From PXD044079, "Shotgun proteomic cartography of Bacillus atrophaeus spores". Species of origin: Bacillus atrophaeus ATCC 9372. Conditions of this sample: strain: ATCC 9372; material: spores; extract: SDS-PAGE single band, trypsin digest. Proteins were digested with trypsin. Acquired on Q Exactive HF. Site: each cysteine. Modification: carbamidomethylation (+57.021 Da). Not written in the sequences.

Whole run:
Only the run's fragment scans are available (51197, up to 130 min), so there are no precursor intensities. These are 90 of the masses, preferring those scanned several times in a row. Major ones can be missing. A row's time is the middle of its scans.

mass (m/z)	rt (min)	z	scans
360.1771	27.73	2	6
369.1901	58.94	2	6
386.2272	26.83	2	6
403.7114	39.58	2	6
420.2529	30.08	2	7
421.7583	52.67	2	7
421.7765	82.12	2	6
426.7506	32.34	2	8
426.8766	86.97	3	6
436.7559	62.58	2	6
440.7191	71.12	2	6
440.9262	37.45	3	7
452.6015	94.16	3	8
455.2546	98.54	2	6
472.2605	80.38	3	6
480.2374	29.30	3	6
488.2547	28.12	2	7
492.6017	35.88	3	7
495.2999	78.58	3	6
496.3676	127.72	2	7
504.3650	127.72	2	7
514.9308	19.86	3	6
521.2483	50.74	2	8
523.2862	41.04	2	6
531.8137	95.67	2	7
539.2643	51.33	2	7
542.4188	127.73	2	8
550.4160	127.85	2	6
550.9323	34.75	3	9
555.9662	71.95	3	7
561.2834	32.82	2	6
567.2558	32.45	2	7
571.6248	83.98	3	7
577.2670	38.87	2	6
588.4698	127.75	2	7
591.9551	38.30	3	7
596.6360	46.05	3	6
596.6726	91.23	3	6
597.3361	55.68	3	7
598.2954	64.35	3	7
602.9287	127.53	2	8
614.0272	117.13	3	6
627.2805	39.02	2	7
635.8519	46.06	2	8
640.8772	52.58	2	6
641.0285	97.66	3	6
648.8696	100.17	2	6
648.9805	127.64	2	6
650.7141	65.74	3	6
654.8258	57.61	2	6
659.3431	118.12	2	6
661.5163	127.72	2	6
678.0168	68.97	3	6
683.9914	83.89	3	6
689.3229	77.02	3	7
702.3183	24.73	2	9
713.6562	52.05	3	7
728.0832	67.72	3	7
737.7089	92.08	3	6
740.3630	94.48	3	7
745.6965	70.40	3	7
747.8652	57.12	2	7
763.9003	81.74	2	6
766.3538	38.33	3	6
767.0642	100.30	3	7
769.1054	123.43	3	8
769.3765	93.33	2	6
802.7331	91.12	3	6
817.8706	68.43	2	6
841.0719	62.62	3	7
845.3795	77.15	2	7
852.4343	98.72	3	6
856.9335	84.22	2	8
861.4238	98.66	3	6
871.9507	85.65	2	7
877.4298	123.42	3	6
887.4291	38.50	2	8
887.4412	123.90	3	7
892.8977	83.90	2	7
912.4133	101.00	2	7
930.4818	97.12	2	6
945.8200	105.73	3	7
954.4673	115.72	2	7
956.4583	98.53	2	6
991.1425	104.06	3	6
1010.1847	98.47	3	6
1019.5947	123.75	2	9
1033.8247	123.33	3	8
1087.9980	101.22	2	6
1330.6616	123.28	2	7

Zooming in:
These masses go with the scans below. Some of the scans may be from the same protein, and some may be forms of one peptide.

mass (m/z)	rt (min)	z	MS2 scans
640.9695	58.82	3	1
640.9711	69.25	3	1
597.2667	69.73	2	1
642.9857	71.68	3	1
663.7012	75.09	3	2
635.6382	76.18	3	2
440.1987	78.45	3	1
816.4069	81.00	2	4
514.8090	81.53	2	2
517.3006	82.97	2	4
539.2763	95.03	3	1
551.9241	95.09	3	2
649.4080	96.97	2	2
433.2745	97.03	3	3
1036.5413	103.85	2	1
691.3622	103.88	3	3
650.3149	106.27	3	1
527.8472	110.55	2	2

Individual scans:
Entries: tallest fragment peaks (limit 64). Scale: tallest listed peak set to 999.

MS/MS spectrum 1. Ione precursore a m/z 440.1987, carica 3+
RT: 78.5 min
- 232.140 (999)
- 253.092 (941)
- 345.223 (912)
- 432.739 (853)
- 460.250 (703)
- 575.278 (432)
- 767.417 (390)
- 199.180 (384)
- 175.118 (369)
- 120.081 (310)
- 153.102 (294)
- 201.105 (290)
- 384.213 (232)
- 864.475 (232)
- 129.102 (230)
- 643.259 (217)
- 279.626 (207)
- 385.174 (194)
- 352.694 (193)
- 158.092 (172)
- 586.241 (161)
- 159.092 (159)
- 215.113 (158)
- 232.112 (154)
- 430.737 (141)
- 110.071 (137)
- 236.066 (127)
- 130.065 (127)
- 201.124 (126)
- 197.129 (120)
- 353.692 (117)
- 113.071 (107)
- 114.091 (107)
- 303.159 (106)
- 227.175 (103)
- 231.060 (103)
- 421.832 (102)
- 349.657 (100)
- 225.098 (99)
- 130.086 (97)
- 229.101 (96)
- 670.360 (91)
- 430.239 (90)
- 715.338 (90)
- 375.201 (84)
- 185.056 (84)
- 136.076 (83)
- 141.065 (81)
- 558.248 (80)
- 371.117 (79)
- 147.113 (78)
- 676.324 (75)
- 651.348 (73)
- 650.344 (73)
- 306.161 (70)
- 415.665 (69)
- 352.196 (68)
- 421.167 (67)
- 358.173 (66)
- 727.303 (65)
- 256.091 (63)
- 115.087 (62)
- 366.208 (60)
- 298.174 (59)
What each peak is: 175.118 = y1, 232.140 = y2, 345.223 = y3, 460.250 = y4, 575.278 = y5, 676.324 = y6, 253.092 = b2, 586.241 = b4, 643.259 = b5, 158.092 = y1-NH3, 215.113 = y2-NH3, 558.248 = y5-NH3, 279.626 = y5-NH3²⁺, 715.338 = y7-H2O, 358.173 = y7-H2O²⁺, 225.098 = a2, 231.060 = int. DD, 421.167 = int. FGTD, 110.071 = imm H, 120.081 = imm F, 159.092 = imm W
Possible sequences:
1. DHWFGTDDLGR, firm
Protein: Oligopeptide ABC transporter permease (BATR1942_03360, A0ABN3ZBQ8)

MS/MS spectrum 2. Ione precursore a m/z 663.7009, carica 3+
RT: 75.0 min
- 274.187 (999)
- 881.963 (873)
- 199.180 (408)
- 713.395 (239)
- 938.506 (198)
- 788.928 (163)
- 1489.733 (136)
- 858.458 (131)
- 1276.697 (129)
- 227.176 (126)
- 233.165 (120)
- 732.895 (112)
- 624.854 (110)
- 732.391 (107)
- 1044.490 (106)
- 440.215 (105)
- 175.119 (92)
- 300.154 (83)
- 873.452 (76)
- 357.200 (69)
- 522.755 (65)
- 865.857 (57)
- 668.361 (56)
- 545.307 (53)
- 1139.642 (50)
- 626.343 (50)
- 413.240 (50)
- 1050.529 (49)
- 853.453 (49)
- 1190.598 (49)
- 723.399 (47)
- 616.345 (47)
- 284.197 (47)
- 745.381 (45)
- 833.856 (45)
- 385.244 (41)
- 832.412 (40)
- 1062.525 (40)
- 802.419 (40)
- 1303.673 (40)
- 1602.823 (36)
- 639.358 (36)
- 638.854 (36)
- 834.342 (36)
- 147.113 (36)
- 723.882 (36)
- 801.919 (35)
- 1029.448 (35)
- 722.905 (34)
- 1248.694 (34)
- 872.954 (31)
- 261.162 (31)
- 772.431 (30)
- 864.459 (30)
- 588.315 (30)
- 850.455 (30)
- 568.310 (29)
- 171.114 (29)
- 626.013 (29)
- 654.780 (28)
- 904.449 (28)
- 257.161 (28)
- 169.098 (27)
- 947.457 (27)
What each peak is: 175.119 = y1, 274.187 = y2, 545.307 = y5, 616.345 = y6, 713.395 = y7, 357.200 = y7²⁺, 850.455 = y8, 1248.694 = y11, 668.361 = y12²⁺, 732.391 = y13²⁺, 788.928 = y14²⁺, 853.453 = y15²⁺, 881.963 = y16²⁺, 588.315 = y16³⁺, 938.506 = y17²⁺, 227.176 = b2, 284.197 = b3, 413.240 = b4, 1139.642 = b10, 1276.697 = b11, 638.854 = b11²⁺, 722.905 = b13²⁺, 772.431 = b14²⁺, 858.458 = b16²⁺, 257.161 = y2-NH3, 723.882 = y13-NH3²⁺, 872.954 = y16-H2O²⁺, 873.452 = y16-NH3²⁺, 723.399 = b7-H2O, 199.180 = a2, 385.244 = a4, 169.098 = int. PA, 171.114 = int. LG, 300.154 = int. LGE, 440.215 = int. PAVGD, 639.358 = b11²⁺ isotope, 732.895 = y13²⁺ isotope
Possible sequences:
1. LLGELQSLREHPAVGDVR, firm
Protein: Aminotransferase (BATR1942_02230, A0ABM5LUG0)

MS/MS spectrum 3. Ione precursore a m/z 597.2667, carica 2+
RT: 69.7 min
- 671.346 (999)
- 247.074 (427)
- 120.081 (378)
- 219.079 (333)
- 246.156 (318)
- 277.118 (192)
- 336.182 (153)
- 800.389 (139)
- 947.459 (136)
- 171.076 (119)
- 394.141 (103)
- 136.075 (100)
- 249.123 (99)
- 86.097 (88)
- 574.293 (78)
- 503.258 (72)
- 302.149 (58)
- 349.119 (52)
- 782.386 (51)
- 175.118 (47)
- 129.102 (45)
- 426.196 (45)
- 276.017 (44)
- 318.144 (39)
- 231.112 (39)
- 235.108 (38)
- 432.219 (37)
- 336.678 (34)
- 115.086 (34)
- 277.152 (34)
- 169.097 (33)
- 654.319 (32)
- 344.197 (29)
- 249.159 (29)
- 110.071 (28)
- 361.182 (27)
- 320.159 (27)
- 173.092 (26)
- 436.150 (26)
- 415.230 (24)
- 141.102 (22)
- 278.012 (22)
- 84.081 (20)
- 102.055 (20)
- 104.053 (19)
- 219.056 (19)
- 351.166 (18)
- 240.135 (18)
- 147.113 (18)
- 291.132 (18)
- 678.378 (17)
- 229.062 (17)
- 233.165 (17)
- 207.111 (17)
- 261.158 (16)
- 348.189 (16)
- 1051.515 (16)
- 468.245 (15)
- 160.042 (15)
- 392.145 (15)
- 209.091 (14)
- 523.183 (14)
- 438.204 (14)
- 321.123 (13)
What each peak is: 175.118 = y1, 246.156 = y2, 361.182 = y3, 432.219 = y4, 503.258 = y5, 574.293 = y6, 671.346 = y7, 800.389 = y8, 947.459 = y9, 247.074 = b2, 394.141 = b3, 523.183 = b4, 654.319 = y7-NH3, 229.062 = b2-H2O, 219.079 = a2, 141.102 = int. PA-CO, 169.097 = int. PA, 240.135 = int. PAA, 249.123 = int. FE-CO, 277.118 = int. FE, 426.196 = int. PAAAD, 102.055 = imm E, 104.053 = imm M, 120.081 = imm F
Possible sequences:
1. DMFEPAAADAR, firm
Protein: Oligopeptide ABC transporter permease (BATR1942_03360, A0ABN3ZBQ8)

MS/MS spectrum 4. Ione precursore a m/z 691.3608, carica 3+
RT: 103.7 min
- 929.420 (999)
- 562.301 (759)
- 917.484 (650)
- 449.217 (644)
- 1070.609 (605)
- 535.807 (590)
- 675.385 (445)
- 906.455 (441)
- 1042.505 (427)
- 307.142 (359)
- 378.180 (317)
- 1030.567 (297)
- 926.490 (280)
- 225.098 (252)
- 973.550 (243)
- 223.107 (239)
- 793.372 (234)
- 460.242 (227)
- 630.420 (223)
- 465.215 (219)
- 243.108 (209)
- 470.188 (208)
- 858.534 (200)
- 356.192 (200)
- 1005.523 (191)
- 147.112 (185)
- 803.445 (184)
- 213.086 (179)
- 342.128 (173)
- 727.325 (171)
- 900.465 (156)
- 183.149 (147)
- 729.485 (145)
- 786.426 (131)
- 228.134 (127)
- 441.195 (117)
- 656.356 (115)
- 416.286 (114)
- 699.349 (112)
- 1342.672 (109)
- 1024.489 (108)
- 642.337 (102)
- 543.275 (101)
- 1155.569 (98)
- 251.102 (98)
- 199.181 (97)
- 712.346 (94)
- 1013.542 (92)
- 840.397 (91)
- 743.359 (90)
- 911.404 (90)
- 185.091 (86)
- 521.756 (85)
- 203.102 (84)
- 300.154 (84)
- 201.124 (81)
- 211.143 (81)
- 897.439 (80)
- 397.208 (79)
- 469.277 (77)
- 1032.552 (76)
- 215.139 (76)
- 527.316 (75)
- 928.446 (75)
What each peak is: 147.112 = y1, 307.142 = y2, 378.180 = y3, 449.217 = y4, 562.301 = y5, 675.385 = y6, 803.445 = y7, 917.484 = y8, 1030.567 = y9, 203.102 = b2, 460.242 = b4, 743.359 = b7, 929.420 = b9, 465.215 = b9²⁺, 1042.505 = b10, 521.756 = b10²⁺, 699.349 = b13²⁺, 900.465 = y8-NH3, 1013.542 = y9-NH3, 656.356 = y12-H2O²⁺, 926.490 = y17-H2O²⁺, 185.091 = b2-H2O, 911.404 = b9-H2O, 1024.489 = b10-H2O, 228.134 = int. IN, 243.108 = int. NQ, 300.154 = int. ADI, 356.192 = int. INQ, 469.277 = int. IINQ, 470.188 = int. PADAD
Possible sequences:
1. TTKEPADADIINQIIAACK, firm
Protein: Aminotransferase (BATR1942_02230, A0ABM5LUG0)

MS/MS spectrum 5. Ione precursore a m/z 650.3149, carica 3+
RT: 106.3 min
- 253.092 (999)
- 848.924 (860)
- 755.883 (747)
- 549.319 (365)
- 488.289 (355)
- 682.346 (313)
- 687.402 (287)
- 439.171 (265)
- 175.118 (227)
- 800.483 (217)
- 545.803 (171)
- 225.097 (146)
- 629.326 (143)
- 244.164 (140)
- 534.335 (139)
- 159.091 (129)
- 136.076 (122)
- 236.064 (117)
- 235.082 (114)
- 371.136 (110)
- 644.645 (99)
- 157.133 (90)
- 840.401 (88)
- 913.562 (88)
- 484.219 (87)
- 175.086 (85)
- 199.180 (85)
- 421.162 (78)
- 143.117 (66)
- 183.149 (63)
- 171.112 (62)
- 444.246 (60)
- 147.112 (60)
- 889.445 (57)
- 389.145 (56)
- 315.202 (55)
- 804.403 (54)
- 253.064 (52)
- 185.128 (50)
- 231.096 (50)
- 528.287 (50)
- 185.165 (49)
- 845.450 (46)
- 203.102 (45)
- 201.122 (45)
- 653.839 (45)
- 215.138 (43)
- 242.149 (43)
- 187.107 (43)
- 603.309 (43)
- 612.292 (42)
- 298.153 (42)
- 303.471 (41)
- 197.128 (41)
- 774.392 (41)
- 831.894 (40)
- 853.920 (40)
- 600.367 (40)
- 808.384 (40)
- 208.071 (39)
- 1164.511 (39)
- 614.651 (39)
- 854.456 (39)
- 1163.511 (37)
What each peak is: 175.118 = y1, 534.335 = y4, 488.289 = y8²⁺, 545.803 = y9²⁺, 603.309 = y10²⁺, 653.839 = y11²⁺, 682.346 = y12²⁺, 755.883 = y13²⁺, 848.924 = y14²⁺, 253.092 = b2, 439.171 = b3, 840.401 = y14-NH3²⁺, 235.082 = b2-H2O, 421.162 = b3-H2O, 225.097 = a2, 143.117 = int. LG-CO, 171.112 = int. LG, 159.091 = imm W
Possible sequences:
1. DHWFGTDDLGRDIFVR, firm
Protein: Oligopeptide ABC transporter permease (BATR1942_03360, A0ABN3ZBQ8)

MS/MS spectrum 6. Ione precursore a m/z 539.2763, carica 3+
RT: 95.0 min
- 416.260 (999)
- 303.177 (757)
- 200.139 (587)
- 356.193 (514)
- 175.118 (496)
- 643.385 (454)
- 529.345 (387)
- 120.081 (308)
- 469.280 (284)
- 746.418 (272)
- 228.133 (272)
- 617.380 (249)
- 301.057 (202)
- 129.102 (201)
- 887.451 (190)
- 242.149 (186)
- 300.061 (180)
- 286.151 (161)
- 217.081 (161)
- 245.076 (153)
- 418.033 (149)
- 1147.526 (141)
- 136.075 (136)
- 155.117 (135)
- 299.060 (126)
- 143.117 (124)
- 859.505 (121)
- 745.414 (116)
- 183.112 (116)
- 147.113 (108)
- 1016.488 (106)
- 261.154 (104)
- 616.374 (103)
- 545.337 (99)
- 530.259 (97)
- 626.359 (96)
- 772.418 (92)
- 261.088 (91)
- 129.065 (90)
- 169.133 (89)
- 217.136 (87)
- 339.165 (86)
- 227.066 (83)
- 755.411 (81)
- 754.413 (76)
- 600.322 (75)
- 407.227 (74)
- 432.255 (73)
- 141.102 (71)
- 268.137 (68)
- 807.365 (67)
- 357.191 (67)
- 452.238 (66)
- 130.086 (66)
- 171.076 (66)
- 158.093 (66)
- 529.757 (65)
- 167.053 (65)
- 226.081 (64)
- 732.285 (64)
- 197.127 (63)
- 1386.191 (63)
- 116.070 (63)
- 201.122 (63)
What each peak is: 175.118 = y1, 303.177 = y2, 416.260 = y3, 529.345 = y4, 643.385 = y5, 772.418 = y6, 887.451 = y7, 1016.488 = y8, 1147.526 = y9, 228.133 = b2, 356.193 = b3, 469.280 = b4, 600.322 = b5, 158.093 = y1-NH3, 286.151 = y2-NH3, 626.359 = y5-NH3, 754.413 = y6-H2O, 755.411 = y6-NH3, 339.165 = b3-NH3, 200.139 = a2, 227.066 = int. ED-H2O, 242.149 = int. LQ, 245.076 = int. ED, 261.088 = int. ME
Possible sequences:
1. NLQIMEDENLIQR, firm
Protein: Aminotransferase (BATR1942_02230, A0ABM5LUG0)
Likely also present: TDIEALLGSR (2+), giving 217.081 = b2, 432.255 = y4, 545.337 = y5, 616.374 = y6, 745.414 = y7

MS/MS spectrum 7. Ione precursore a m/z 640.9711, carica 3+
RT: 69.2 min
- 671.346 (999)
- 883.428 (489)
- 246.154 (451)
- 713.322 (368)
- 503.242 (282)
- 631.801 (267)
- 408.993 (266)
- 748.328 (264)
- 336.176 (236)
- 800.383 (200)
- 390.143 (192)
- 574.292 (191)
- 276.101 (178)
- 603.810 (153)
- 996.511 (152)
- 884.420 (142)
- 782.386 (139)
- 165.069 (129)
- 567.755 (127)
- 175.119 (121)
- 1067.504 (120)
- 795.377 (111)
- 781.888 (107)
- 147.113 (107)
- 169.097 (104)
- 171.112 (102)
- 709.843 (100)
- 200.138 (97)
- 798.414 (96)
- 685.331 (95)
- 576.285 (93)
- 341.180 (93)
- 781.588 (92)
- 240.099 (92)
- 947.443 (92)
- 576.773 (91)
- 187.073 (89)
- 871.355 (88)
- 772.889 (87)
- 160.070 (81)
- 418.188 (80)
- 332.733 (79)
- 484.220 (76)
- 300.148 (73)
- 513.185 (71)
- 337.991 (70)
Against scan 3, the neutral mass is about 727.37 Da heavier. The peaks in common include scan 3's y1, y2, y6, y7, y8 and y9.
What each peak is: 175.119 = y1, 246.154 = y2, 574.292 = y6, 671.346 = y7, 336.176 = y7²⁺, 800.383 = y8, 947.443 = y9, 709.843 = y13²⁺, 276.101 = b2, 390.143 = b3, 782.386 = y8-H2O, 341.180 = int. PKD, 748.328 = int. PKDMFE
Possible sequences:
1. M[+15.9949]QNIPKDMFEPAAADAR, firm
Protein: Oligopeptide ABC transporter permease (BATR1942_03360, A0ABN3ZBQ8)

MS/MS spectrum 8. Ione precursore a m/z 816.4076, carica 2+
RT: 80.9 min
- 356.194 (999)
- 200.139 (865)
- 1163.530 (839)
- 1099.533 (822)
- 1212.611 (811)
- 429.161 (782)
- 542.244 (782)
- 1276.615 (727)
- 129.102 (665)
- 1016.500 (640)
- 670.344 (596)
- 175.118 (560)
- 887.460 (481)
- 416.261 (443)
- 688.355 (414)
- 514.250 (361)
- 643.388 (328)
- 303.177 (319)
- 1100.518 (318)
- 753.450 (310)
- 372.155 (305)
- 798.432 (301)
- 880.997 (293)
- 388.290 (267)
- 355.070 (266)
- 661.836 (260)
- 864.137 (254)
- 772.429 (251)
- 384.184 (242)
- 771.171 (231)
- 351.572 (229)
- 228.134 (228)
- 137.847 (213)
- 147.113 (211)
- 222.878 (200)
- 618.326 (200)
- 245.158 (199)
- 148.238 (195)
Relative to scan 6, the neutral mass is about 15.99 Da heavier. Shared peaks include scan 6's b3, y1, y2, y3, y5, y6, y7 and y8. Moved by the same mass: that scan's y9 to 1163.530.
What each peak is: 175.118 = y1, 303.177 = y2, 416.261 = y3, 643.388 = y5, 772.429 = y6, 887.460 = y7, 1016.500 = y8, 1163.530 = y9, 1276.615 = y10, 228.134 = b2, 356.194 = b3, 1099.533 = y9-CH4SO, 1212.611 = y10-CH4SO, 200.139 = a2
Possible sequences:
1. NLQIM[+15.9949]EDENLIQR, firm
Protein: Aminotransferase (BATR1942_02230, A0ABM5LUG0)

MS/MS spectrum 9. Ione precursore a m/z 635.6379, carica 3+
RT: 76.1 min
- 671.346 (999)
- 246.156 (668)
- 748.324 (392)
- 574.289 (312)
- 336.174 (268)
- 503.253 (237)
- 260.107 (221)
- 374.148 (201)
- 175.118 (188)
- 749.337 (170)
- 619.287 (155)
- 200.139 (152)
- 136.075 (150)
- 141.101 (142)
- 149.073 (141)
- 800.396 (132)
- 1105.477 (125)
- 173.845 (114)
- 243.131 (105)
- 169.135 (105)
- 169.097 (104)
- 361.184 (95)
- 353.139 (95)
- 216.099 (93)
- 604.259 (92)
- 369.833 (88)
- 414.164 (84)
Compared with scan 7, this peptide measures about 16.00 Da lighter. The peaks in common include scan 7's y1, y2, y6, y7, y7²⁺ and y8. Shifted by that mass: scan 7's b2 to 260.107, b3 to 374.148.
What each peak is: 175.118 = y1, 246.156 = y2, 361.184 = y3, 503.253 = y5, 574.289 = y6, 671.346 = y7, 336.174 = y7²⁺, 800.396 = y8, 260.107 = b2, 374.148 = b3, 243.131 = y5-H2O²⁺, 141.101 = int. PA-CO, 169.097 = int. PA, 619.287 = int. PKDMF
Possible sequences:
1. MQNIPKDMFEPAAADAR, firm
Protein: Oligopeptide ABC transporter permease (BATR1942_03360, A0ABN3ZBQ8)

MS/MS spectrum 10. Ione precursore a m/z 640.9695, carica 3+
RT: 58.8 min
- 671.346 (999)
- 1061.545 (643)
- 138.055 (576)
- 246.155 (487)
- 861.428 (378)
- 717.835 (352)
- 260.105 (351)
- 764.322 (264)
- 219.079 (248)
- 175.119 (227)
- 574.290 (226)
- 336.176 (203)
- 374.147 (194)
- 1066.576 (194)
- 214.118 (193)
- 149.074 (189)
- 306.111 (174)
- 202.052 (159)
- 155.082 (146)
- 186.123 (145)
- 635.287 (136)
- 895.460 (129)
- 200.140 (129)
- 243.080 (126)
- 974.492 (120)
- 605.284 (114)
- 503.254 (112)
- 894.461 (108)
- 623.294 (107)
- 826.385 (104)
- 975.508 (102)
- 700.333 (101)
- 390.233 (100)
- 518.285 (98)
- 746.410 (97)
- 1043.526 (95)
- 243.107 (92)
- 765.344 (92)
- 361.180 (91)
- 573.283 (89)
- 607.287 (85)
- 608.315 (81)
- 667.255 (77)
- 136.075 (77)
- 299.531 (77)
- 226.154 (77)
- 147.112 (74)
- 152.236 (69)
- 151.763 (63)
Same precursor as scan 7, but 10 min earlier. A modification may sit on another residue here, which would move the fragments between the two sites. The peaks in common include scan 7's y1, y2, y6, y7 and y7²⁺.
What each peak is: 175.119 = y1, 246.155 = y2, 361.180 = y3, 503.254 = y5, 574.290 = y6, 671.346 = y7, 336.176 = y7²⁺, 717.835 = y13²⁺, 260.105 = b2, 374.147 = b3, 243.080 = b2-NH3, 635.287 = p-NH3³⁺, 214.118 = int. AAA, 764.322 = int. PKDM[+15.9949]FE
Possible sequences:
1. MQNIPKDM[+15.9949]FEPAAADAR, firm
Protein: Oligopeptide ABC transporter permease (BATR1942_03360, A0ABN3ZBQ8)

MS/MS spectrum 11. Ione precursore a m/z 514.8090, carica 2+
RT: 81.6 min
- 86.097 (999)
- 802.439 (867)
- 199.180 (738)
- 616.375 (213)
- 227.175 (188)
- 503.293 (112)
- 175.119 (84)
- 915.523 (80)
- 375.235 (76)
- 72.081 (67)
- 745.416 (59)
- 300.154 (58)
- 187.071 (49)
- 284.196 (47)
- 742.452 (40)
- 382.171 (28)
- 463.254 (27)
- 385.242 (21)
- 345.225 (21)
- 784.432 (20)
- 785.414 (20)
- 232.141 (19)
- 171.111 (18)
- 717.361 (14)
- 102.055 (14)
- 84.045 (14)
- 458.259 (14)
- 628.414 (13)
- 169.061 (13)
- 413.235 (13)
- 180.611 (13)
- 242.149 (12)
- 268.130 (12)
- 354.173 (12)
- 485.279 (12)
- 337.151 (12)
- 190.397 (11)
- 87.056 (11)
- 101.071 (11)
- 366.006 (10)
Against scan 2, the neutral mass is about 960.48 Da lighter. The peaks in common include scan 2's b2, b3, b4 and y1. Shifted by that mass, divided by the ion's charge: that scan's y17²⁺ to 458.259 (y8²⁺ here).
What each peak is: 175.119 = y1, 375.235 = y3, 503.293 = y4, 616.375 = y5, 745.416 = y6, 802.439 = y7, 915.523 = y8, 458.259 = y8²⁺, 227.175 = b2, 284.196 = b3, 413.235 = b4, 485.279 = y4-H2O, 784.432 = y7-H2O, 785.414 = y7-NH3, 199.180 = a2, 385.242 = a4, 169.061 = int. GE-H2O, 171.111 = int. LG, 187.071 = int. GE, 242.149 = int. LQ, 300.154 = int. LGE, 84.045 = imm E-H2O, 86.097 = imm L/I, 101.071 = imm Q, 102.055 = imm E
Possible sequences:
1. LLGELQSLR, firm
Protein: Aminotransferase (BATR1942_02230, A0ABM5LUG0)

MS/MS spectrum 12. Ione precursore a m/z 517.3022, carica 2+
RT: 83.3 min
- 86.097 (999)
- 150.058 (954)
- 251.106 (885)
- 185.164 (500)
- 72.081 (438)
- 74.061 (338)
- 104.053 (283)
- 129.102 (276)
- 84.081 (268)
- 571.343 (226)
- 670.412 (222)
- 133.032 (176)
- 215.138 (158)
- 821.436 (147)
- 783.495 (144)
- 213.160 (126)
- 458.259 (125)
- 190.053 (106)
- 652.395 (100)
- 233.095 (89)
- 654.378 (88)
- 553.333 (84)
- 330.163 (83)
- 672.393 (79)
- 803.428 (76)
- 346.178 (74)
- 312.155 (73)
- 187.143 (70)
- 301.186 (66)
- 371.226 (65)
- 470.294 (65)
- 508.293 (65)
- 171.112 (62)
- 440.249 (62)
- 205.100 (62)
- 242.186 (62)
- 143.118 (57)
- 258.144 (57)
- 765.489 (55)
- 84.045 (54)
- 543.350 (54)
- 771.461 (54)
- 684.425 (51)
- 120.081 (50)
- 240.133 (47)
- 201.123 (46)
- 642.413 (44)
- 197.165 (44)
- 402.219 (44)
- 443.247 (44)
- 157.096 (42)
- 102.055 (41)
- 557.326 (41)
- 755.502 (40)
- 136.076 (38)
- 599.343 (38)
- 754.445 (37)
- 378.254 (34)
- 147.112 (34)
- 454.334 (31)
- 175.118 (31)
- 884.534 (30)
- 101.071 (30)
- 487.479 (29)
What each peak is: 150.058 = y1, 251.106 = y2, 821.436 = y7, 213.160 = b2, 470.294 = b4, 557.326 = b5, 670.412 = b6, 783.495 = b7, 884.534 = b8, 233.095 = y2-H2O, 346.178 = y3-H2O, 803.428 = y7-H2O, 402.219 = y7-H2O²⁺, 652.395 = b6-H2O, 765.489 = b7-H2O, 185.164 = a2, 642.413 = a6, 755.502 = a7, 508.293 = p-H2O²⁺, 187.143 = int. LT-CO, 201.123 = int. SI, 215.138 = int. LT, 240.133 = int. KE-H2O, 242.186 = int. LK, 258.144 = int. KE, 312.155 = int. ESI-H2O, 330.163 = int. ESI, 371.226 = int. LKE, 443.247 = int. ESIL, 458.259 = int. LKES, 72.081 = imm V, 74.061 = imm T, 84.045 = imm E-H2O, 84.081 = imm K-NH3, 86.097 = imm L/I, 102.055 = imm E, 104.053 = imm M
Possible sequences:
1. VLKESILTM, firm
Protein: Aminotransferase (BATR1942_02230, A0ABM5LUG0)

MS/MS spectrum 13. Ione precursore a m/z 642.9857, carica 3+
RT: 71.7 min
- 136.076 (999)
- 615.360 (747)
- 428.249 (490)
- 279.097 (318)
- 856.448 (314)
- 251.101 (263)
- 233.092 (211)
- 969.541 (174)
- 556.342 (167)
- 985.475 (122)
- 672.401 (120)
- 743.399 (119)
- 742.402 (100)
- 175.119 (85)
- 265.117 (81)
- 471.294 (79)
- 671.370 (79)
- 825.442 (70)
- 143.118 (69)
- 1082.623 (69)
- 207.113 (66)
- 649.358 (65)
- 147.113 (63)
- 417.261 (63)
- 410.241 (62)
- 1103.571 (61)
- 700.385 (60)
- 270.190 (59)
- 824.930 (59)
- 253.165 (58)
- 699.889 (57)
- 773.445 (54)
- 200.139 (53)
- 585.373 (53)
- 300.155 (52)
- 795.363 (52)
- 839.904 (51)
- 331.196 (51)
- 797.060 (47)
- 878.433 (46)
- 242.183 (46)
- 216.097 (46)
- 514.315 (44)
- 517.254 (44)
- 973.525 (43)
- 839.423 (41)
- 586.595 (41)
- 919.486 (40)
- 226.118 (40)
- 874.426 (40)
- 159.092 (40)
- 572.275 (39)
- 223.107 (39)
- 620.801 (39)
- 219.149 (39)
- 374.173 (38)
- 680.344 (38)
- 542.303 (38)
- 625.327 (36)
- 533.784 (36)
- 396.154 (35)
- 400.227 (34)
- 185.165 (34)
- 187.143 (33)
What each peak is: 147.113 = y1, 331.196 = y3, 428.249 = y4, 556.342 = y5, 671.370 = y6, 742.402 = y7, 856.448 = y8, 969.541 = y9, 1082.623 = y10, 649.358 = y12²⁺, 699.889 = y13²⁺, 743.399 = y14²⁺, 824.930 = y15²⁺, 279.097 = b2, 410.241 = y4-H2O, 839.423 = y8-NH3, 251.101 = a2, 216.097 = int. TN, 136.076 = imm Y, 700.385 = y13²⁺ isotope
Possible sequences:
1. YDYSTTNLLNADKPPSK, firm
Protein: Oligopeptide ABC transporter permease (BATR1942_03360, A0ABN3ZBQ8)

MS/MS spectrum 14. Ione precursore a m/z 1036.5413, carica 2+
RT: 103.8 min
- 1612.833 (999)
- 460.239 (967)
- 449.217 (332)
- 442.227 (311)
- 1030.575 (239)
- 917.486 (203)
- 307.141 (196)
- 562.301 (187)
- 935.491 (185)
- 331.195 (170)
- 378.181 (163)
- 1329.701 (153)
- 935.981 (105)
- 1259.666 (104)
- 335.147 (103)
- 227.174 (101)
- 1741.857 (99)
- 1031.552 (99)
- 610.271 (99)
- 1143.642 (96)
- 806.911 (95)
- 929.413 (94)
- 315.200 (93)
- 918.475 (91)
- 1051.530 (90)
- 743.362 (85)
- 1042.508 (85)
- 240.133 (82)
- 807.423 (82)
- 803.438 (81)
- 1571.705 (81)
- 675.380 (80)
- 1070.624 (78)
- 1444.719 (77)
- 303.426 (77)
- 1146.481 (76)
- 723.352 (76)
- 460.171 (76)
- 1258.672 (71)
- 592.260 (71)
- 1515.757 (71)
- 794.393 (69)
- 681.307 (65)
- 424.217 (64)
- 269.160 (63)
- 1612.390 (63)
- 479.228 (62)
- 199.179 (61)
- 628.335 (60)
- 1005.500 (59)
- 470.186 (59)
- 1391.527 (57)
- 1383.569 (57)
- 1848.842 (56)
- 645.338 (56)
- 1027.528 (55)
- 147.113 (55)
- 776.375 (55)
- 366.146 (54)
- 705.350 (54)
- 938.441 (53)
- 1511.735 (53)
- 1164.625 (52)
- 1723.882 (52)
Same neutral mass as scan 4, in a different charge state and at about the same time. Recurring here: that scan's y2, y3, y4, y5, y6, y7, y8 and y9.
What each peak is: 147.113 = y1, 307.141 = y2, 378.181 = y3, 449.217 = y4, 562.301 = y5, 675.380 = y6, 803.438 = y7, 917.486 = y8, 1030.575 = y9, 1143.642 = y10, 1258.672 = y11, 1329.701 = y12, 1444.719 = y13, 1515.757 = y14, 1612.833 = y15, 806.911 = y15²⁺, 1741.857 = y16, 935.491 = y17²⁺, 331.195 = b3, 460.239 = b4, 628.335 = b6, 743.362 = b7, 929.413 = b9, 1042.508 = b10, 1723.882 = y16-H2O, 442.227 = b4-H2O, 1027.528 = p-H2O²⁺, 199.179 = int. II-CO, 227.174 = int. II, 470.186 = int. PADAD, 1259.666 = y11 isotope
Possible sequences:
1. TTKEPADADIINQIIAACK, firm
Protein: Aminotransferase (BATR1942_02230, A0ABM5LUG0)

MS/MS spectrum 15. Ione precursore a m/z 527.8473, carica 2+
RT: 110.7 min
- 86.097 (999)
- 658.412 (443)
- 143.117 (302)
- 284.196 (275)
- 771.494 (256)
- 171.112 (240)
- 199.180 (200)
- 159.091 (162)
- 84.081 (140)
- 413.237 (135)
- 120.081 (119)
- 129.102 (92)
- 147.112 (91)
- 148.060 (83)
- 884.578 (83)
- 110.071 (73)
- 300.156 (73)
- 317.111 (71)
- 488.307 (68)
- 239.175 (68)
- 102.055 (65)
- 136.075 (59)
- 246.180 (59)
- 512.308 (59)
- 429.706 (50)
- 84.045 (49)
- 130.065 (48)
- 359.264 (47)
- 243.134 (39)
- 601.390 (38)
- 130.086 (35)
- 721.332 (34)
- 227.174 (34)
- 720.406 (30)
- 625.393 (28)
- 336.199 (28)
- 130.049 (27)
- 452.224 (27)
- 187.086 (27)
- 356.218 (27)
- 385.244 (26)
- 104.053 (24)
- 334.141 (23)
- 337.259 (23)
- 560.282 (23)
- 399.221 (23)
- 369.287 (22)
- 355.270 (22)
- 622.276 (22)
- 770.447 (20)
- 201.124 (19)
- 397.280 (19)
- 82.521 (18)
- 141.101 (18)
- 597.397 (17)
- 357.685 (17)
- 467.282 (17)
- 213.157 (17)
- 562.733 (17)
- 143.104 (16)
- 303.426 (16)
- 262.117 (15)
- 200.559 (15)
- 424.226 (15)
What each peak is: 147.112 = y1, 246.180 = y2, 359.264 = y3, 488.307 = y4, 601.390 = y5, 658.412 = y6, 771.494 = y7, 884.578 = y8, 171.112 = b2, 284.196 = b3, 397.280 = b4, 129.102 = y1-H2O, 130.086 = y1-NH3, 143.117 = a2, 369.287 = a4, 199.180 = int. LL-CO, 227.174 = int. LL, 243.134 = int. IE, 300.156 = int. GIE, 356.218 = int. IEL, 413.237 = int. IGIE, 84.045 = imm E-H2O, 84.081 = imm K-NH3, 86.097 = imm L/I, 102.055 = imm E
Possible sequences:
1. GLLIGIELVK, firm
Protein: Aminotransferase (BATR1942_02230, A0ABM5LUG0)

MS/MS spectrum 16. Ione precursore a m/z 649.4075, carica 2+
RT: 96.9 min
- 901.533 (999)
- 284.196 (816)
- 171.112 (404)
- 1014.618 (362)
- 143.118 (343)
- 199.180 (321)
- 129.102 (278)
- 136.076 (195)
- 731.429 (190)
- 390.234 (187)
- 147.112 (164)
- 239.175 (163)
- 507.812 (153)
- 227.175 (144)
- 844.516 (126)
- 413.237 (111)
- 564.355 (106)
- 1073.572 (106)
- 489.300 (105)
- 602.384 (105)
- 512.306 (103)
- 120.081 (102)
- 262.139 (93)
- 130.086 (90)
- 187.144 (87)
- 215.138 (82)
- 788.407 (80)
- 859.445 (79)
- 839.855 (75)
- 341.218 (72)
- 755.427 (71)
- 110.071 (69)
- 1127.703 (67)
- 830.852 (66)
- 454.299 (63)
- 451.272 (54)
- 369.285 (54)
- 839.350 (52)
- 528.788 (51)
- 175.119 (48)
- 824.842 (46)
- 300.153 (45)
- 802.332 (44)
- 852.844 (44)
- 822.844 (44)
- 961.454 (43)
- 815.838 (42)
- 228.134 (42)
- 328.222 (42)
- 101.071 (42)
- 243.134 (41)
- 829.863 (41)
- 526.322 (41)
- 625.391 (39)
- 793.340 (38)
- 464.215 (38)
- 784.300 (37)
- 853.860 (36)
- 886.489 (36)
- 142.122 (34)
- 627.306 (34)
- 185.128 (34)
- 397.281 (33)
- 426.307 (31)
Against scan 15, the neutral mass is about 243.12 Da heavier. The peaks in common include scan 15's b2, b3, b4 and y1. Moved by the same mass: scan 15's y2 to 489.300 (y4 here), y3 to 602.384 (y5 here), y4 to 731.429 (y6 here), y5 to 844.516 (y7 here), y6 to 901.533 (y8 here).
What each peak is: 147.112 = y1, 262.139 = y2, 390.234 = y3, 489.300 = y4, 602.384 = y5, 731.429 = y6, 844.516 = y7, 901.533 = y8, 451.272 = y8²⁺, 1014.618 = y9, 507.812 = y9²⁺, 1127.703 = y10, 564.355 = y10²⁺, 171.112 = b2, 284.196 = b3, 397.281 = b4, 454.299 = b5, 129.102 = y1-H2O, 130.086 = y1-NH3, 143.118 = a2, 369.285 = a4, 426.307 = a5, 199.180 = int. LL-CO, 215.138 = int. IE-CO, 227.175 = int. LL, 243.134 = int. IE, 300.153 = int. GIE, 413.237 = int. IGIE
Possible sequences:
1. GLLIGIELVKDK, firm
Protein: Aminotransferase (BATR1942_02230, A0ABM5LUG0)

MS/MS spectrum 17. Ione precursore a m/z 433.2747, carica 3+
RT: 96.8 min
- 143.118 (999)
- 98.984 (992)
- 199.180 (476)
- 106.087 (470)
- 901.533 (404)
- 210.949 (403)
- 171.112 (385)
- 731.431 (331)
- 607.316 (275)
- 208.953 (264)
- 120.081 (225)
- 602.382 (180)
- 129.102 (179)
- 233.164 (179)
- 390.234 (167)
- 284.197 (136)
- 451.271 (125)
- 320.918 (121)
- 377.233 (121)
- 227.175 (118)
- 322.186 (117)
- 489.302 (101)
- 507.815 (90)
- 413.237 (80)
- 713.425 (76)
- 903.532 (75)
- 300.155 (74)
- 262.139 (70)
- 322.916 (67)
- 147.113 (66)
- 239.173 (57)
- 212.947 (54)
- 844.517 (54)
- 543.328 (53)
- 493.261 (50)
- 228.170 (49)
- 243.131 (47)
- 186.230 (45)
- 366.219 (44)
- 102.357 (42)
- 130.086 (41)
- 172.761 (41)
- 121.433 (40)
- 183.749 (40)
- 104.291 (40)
The same neutral mass as scan 16, in a different charge state and at about the same time. Shared peaks include that scan's y3, y4, y5, y6, y7, y8, y8²⁺ and y9²⁺.
What each peak is: 147.113 = y1, 262.139 = y2, 390.234 = y3, 489.302 = y4, 602.382 = y5, 731.431 = y6, 366.219 = y6²⁺, 844.517 = y7, 901.533 = y8, 451.271 = y8²⁺, 507.815 = y9²⁺, 171.112 = b2, 284.197 = b3, 129.102 = y1-H2O, 130.086 = y1-NH3, 713.425 = y6-H2O, 143.118 = a2, 199.180 = int. LL-CO, 227.175 = int. LL, 228.170 = int. VK, 243.131 = int. IE, 300.155 = int. GIE, 413.237 = int. IGIE
Possible sequences:
1. GLLIGIELVKDK, firm
Protein: Aminotransferase (BATR1942_02230, A0ABM5LUG0)

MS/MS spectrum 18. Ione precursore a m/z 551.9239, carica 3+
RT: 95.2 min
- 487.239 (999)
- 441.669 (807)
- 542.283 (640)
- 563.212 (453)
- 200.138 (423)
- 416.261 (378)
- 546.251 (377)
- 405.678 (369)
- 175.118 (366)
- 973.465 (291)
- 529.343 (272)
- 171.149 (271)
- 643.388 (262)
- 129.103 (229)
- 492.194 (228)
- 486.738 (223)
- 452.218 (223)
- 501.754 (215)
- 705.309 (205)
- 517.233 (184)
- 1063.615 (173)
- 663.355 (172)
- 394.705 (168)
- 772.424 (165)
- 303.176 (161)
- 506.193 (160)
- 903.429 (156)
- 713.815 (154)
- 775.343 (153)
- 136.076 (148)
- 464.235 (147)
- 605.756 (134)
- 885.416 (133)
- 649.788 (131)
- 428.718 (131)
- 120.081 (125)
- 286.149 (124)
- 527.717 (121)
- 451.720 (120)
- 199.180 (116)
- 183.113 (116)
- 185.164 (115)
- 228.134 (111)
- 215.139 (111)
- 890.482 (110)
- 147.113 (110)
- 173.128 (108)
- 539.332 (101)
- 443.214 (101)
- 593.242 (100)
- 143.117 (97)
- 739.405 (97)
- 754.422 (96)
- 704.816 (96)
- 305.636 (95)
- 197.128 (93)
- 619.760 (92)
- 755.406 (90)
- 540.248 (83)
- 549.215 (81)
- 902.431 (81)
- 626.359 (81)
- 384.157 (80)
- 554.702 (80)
Compared with scan 6, this peptide measures about 37.94 Da heavier. Shared peaks include that scan's b2, y1, y2, y3, y4, y5 and y6.
What each peak is: 175.118 = y1, 303.176 = y2, 416.261 = y3, 529.343 = y4, 643.388 = y5, 772.424 = y6, 593.242 = y9²⁺, 649.788 = y10²⁺, 713.815 = y11²⁺, 228.134 = b2, 286.149 = y2-NH3, 626.359 = y5-NH3, 754.422 = y6-H2O, 755.406 = y6-NH3, 704.816 = y11-H2O²⁺, 705.309 = y11-NH3²⁺, 200.138 = a2, 546.251 = p-NH3³⁺
Possible sequences:
1. NLQIMEDENLIQR, carrying a calcium ion in place of two protons (+37.947 Da) at an undetermined site, good
Protein: Aminotransferase (BATR1942_02230, A0ABM5LUG0)

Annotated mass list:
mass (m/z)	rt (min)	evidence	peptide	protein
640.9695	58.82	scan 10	MQNIPKDM[+15.9949]FEPAAADAR	Oligopeptide ABC transporter permease (A0ABN3ZBQ8)
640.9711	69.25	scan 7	M[+15.9949]QNIPKDMFEPAAADAR	Oligopeptide ABC transporter permease (A0ABN3ZBQ8)
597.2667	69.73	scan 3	DMFEPAAADAR	Oligopeptide ABC transporter permease (A0ABN3ZBQ8)
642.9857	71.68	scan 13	YDYSTTNLLNADKPPSK	Oligopeptide ABC transporter permease (A0ABN3ZBQ8)
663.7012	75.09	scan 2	LLGELQSLREHPAVGDVR	Aminotransferase (A0ABM5LUG0)
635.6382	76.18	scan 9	MQNIPKDMFEPAAADAR	Oligopeptide ABC transporter permease (A0ABN3ZBQ8)
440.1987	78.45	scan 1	DHWFGTDDLGR	Oligopeptide ABC transporter permease (A0ABN3ZBQ8)
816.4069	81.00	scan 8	NLQIM[+15.9949]EDENLIQR	Aminotransferase (A0ABM5LUG0)
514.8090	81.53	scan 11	LLGELQSLR	Aminotransferase (A0ABM5LUG0)
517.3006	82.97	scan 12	VLKESILTM	Aminotransferase (A0ABM5LUG0)
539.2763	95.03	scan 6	NLQIMEDENLIQR	Aminotransferase (A0ABM5LUG0)
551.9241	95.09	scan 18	NLQIMEDENLIQR with a calcium ion in place of two protons (+37.947 Da); the site is not settled	Aminotransferase (A0ABM5LUG0)
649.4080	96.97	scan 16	GLLIGIELVKDK	Aminotransferase (A0ABM5LUG0)
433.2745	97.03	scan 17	GLLIGIELVKDK	Aminotransferase (A0ABM5LUG0)
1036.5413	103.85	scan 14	TTKEPADADIINQIIAACK	Aminotransferase (A0ABM5LUG0)
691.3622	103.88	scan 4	TTKEPADADIINQIIAACK	Aminotransferase (A0ABM5LUG0)
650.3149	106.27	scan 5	DHWFGTDDLGRDIFVR	Oligopeptide ABC transporter permease (A0ABN3ZBQ8)
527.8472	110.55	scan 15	GLLIGIELVK	Aminotransferase (A0ABM5LUG0)

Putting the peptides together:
- Scans 1, 3, 5, 7, 9, 10 and 13: 5 peptides of Oligopeptide ABC transporter permease (BATR1942_03360, A0ABN3ZBQ8). These scans cover residues 1-17 and 66-98 of its 305 residues.
- Scans 2, 4, 6, 8, 11, 12, 14, 15, 16, 17 and 18: 7 peptides of Aminotransferase (BATR1942_02230, A0ABM5LUG0). These scans cover residues 326-338, 346-363, 366-396 and 435-443 of its 443 residues.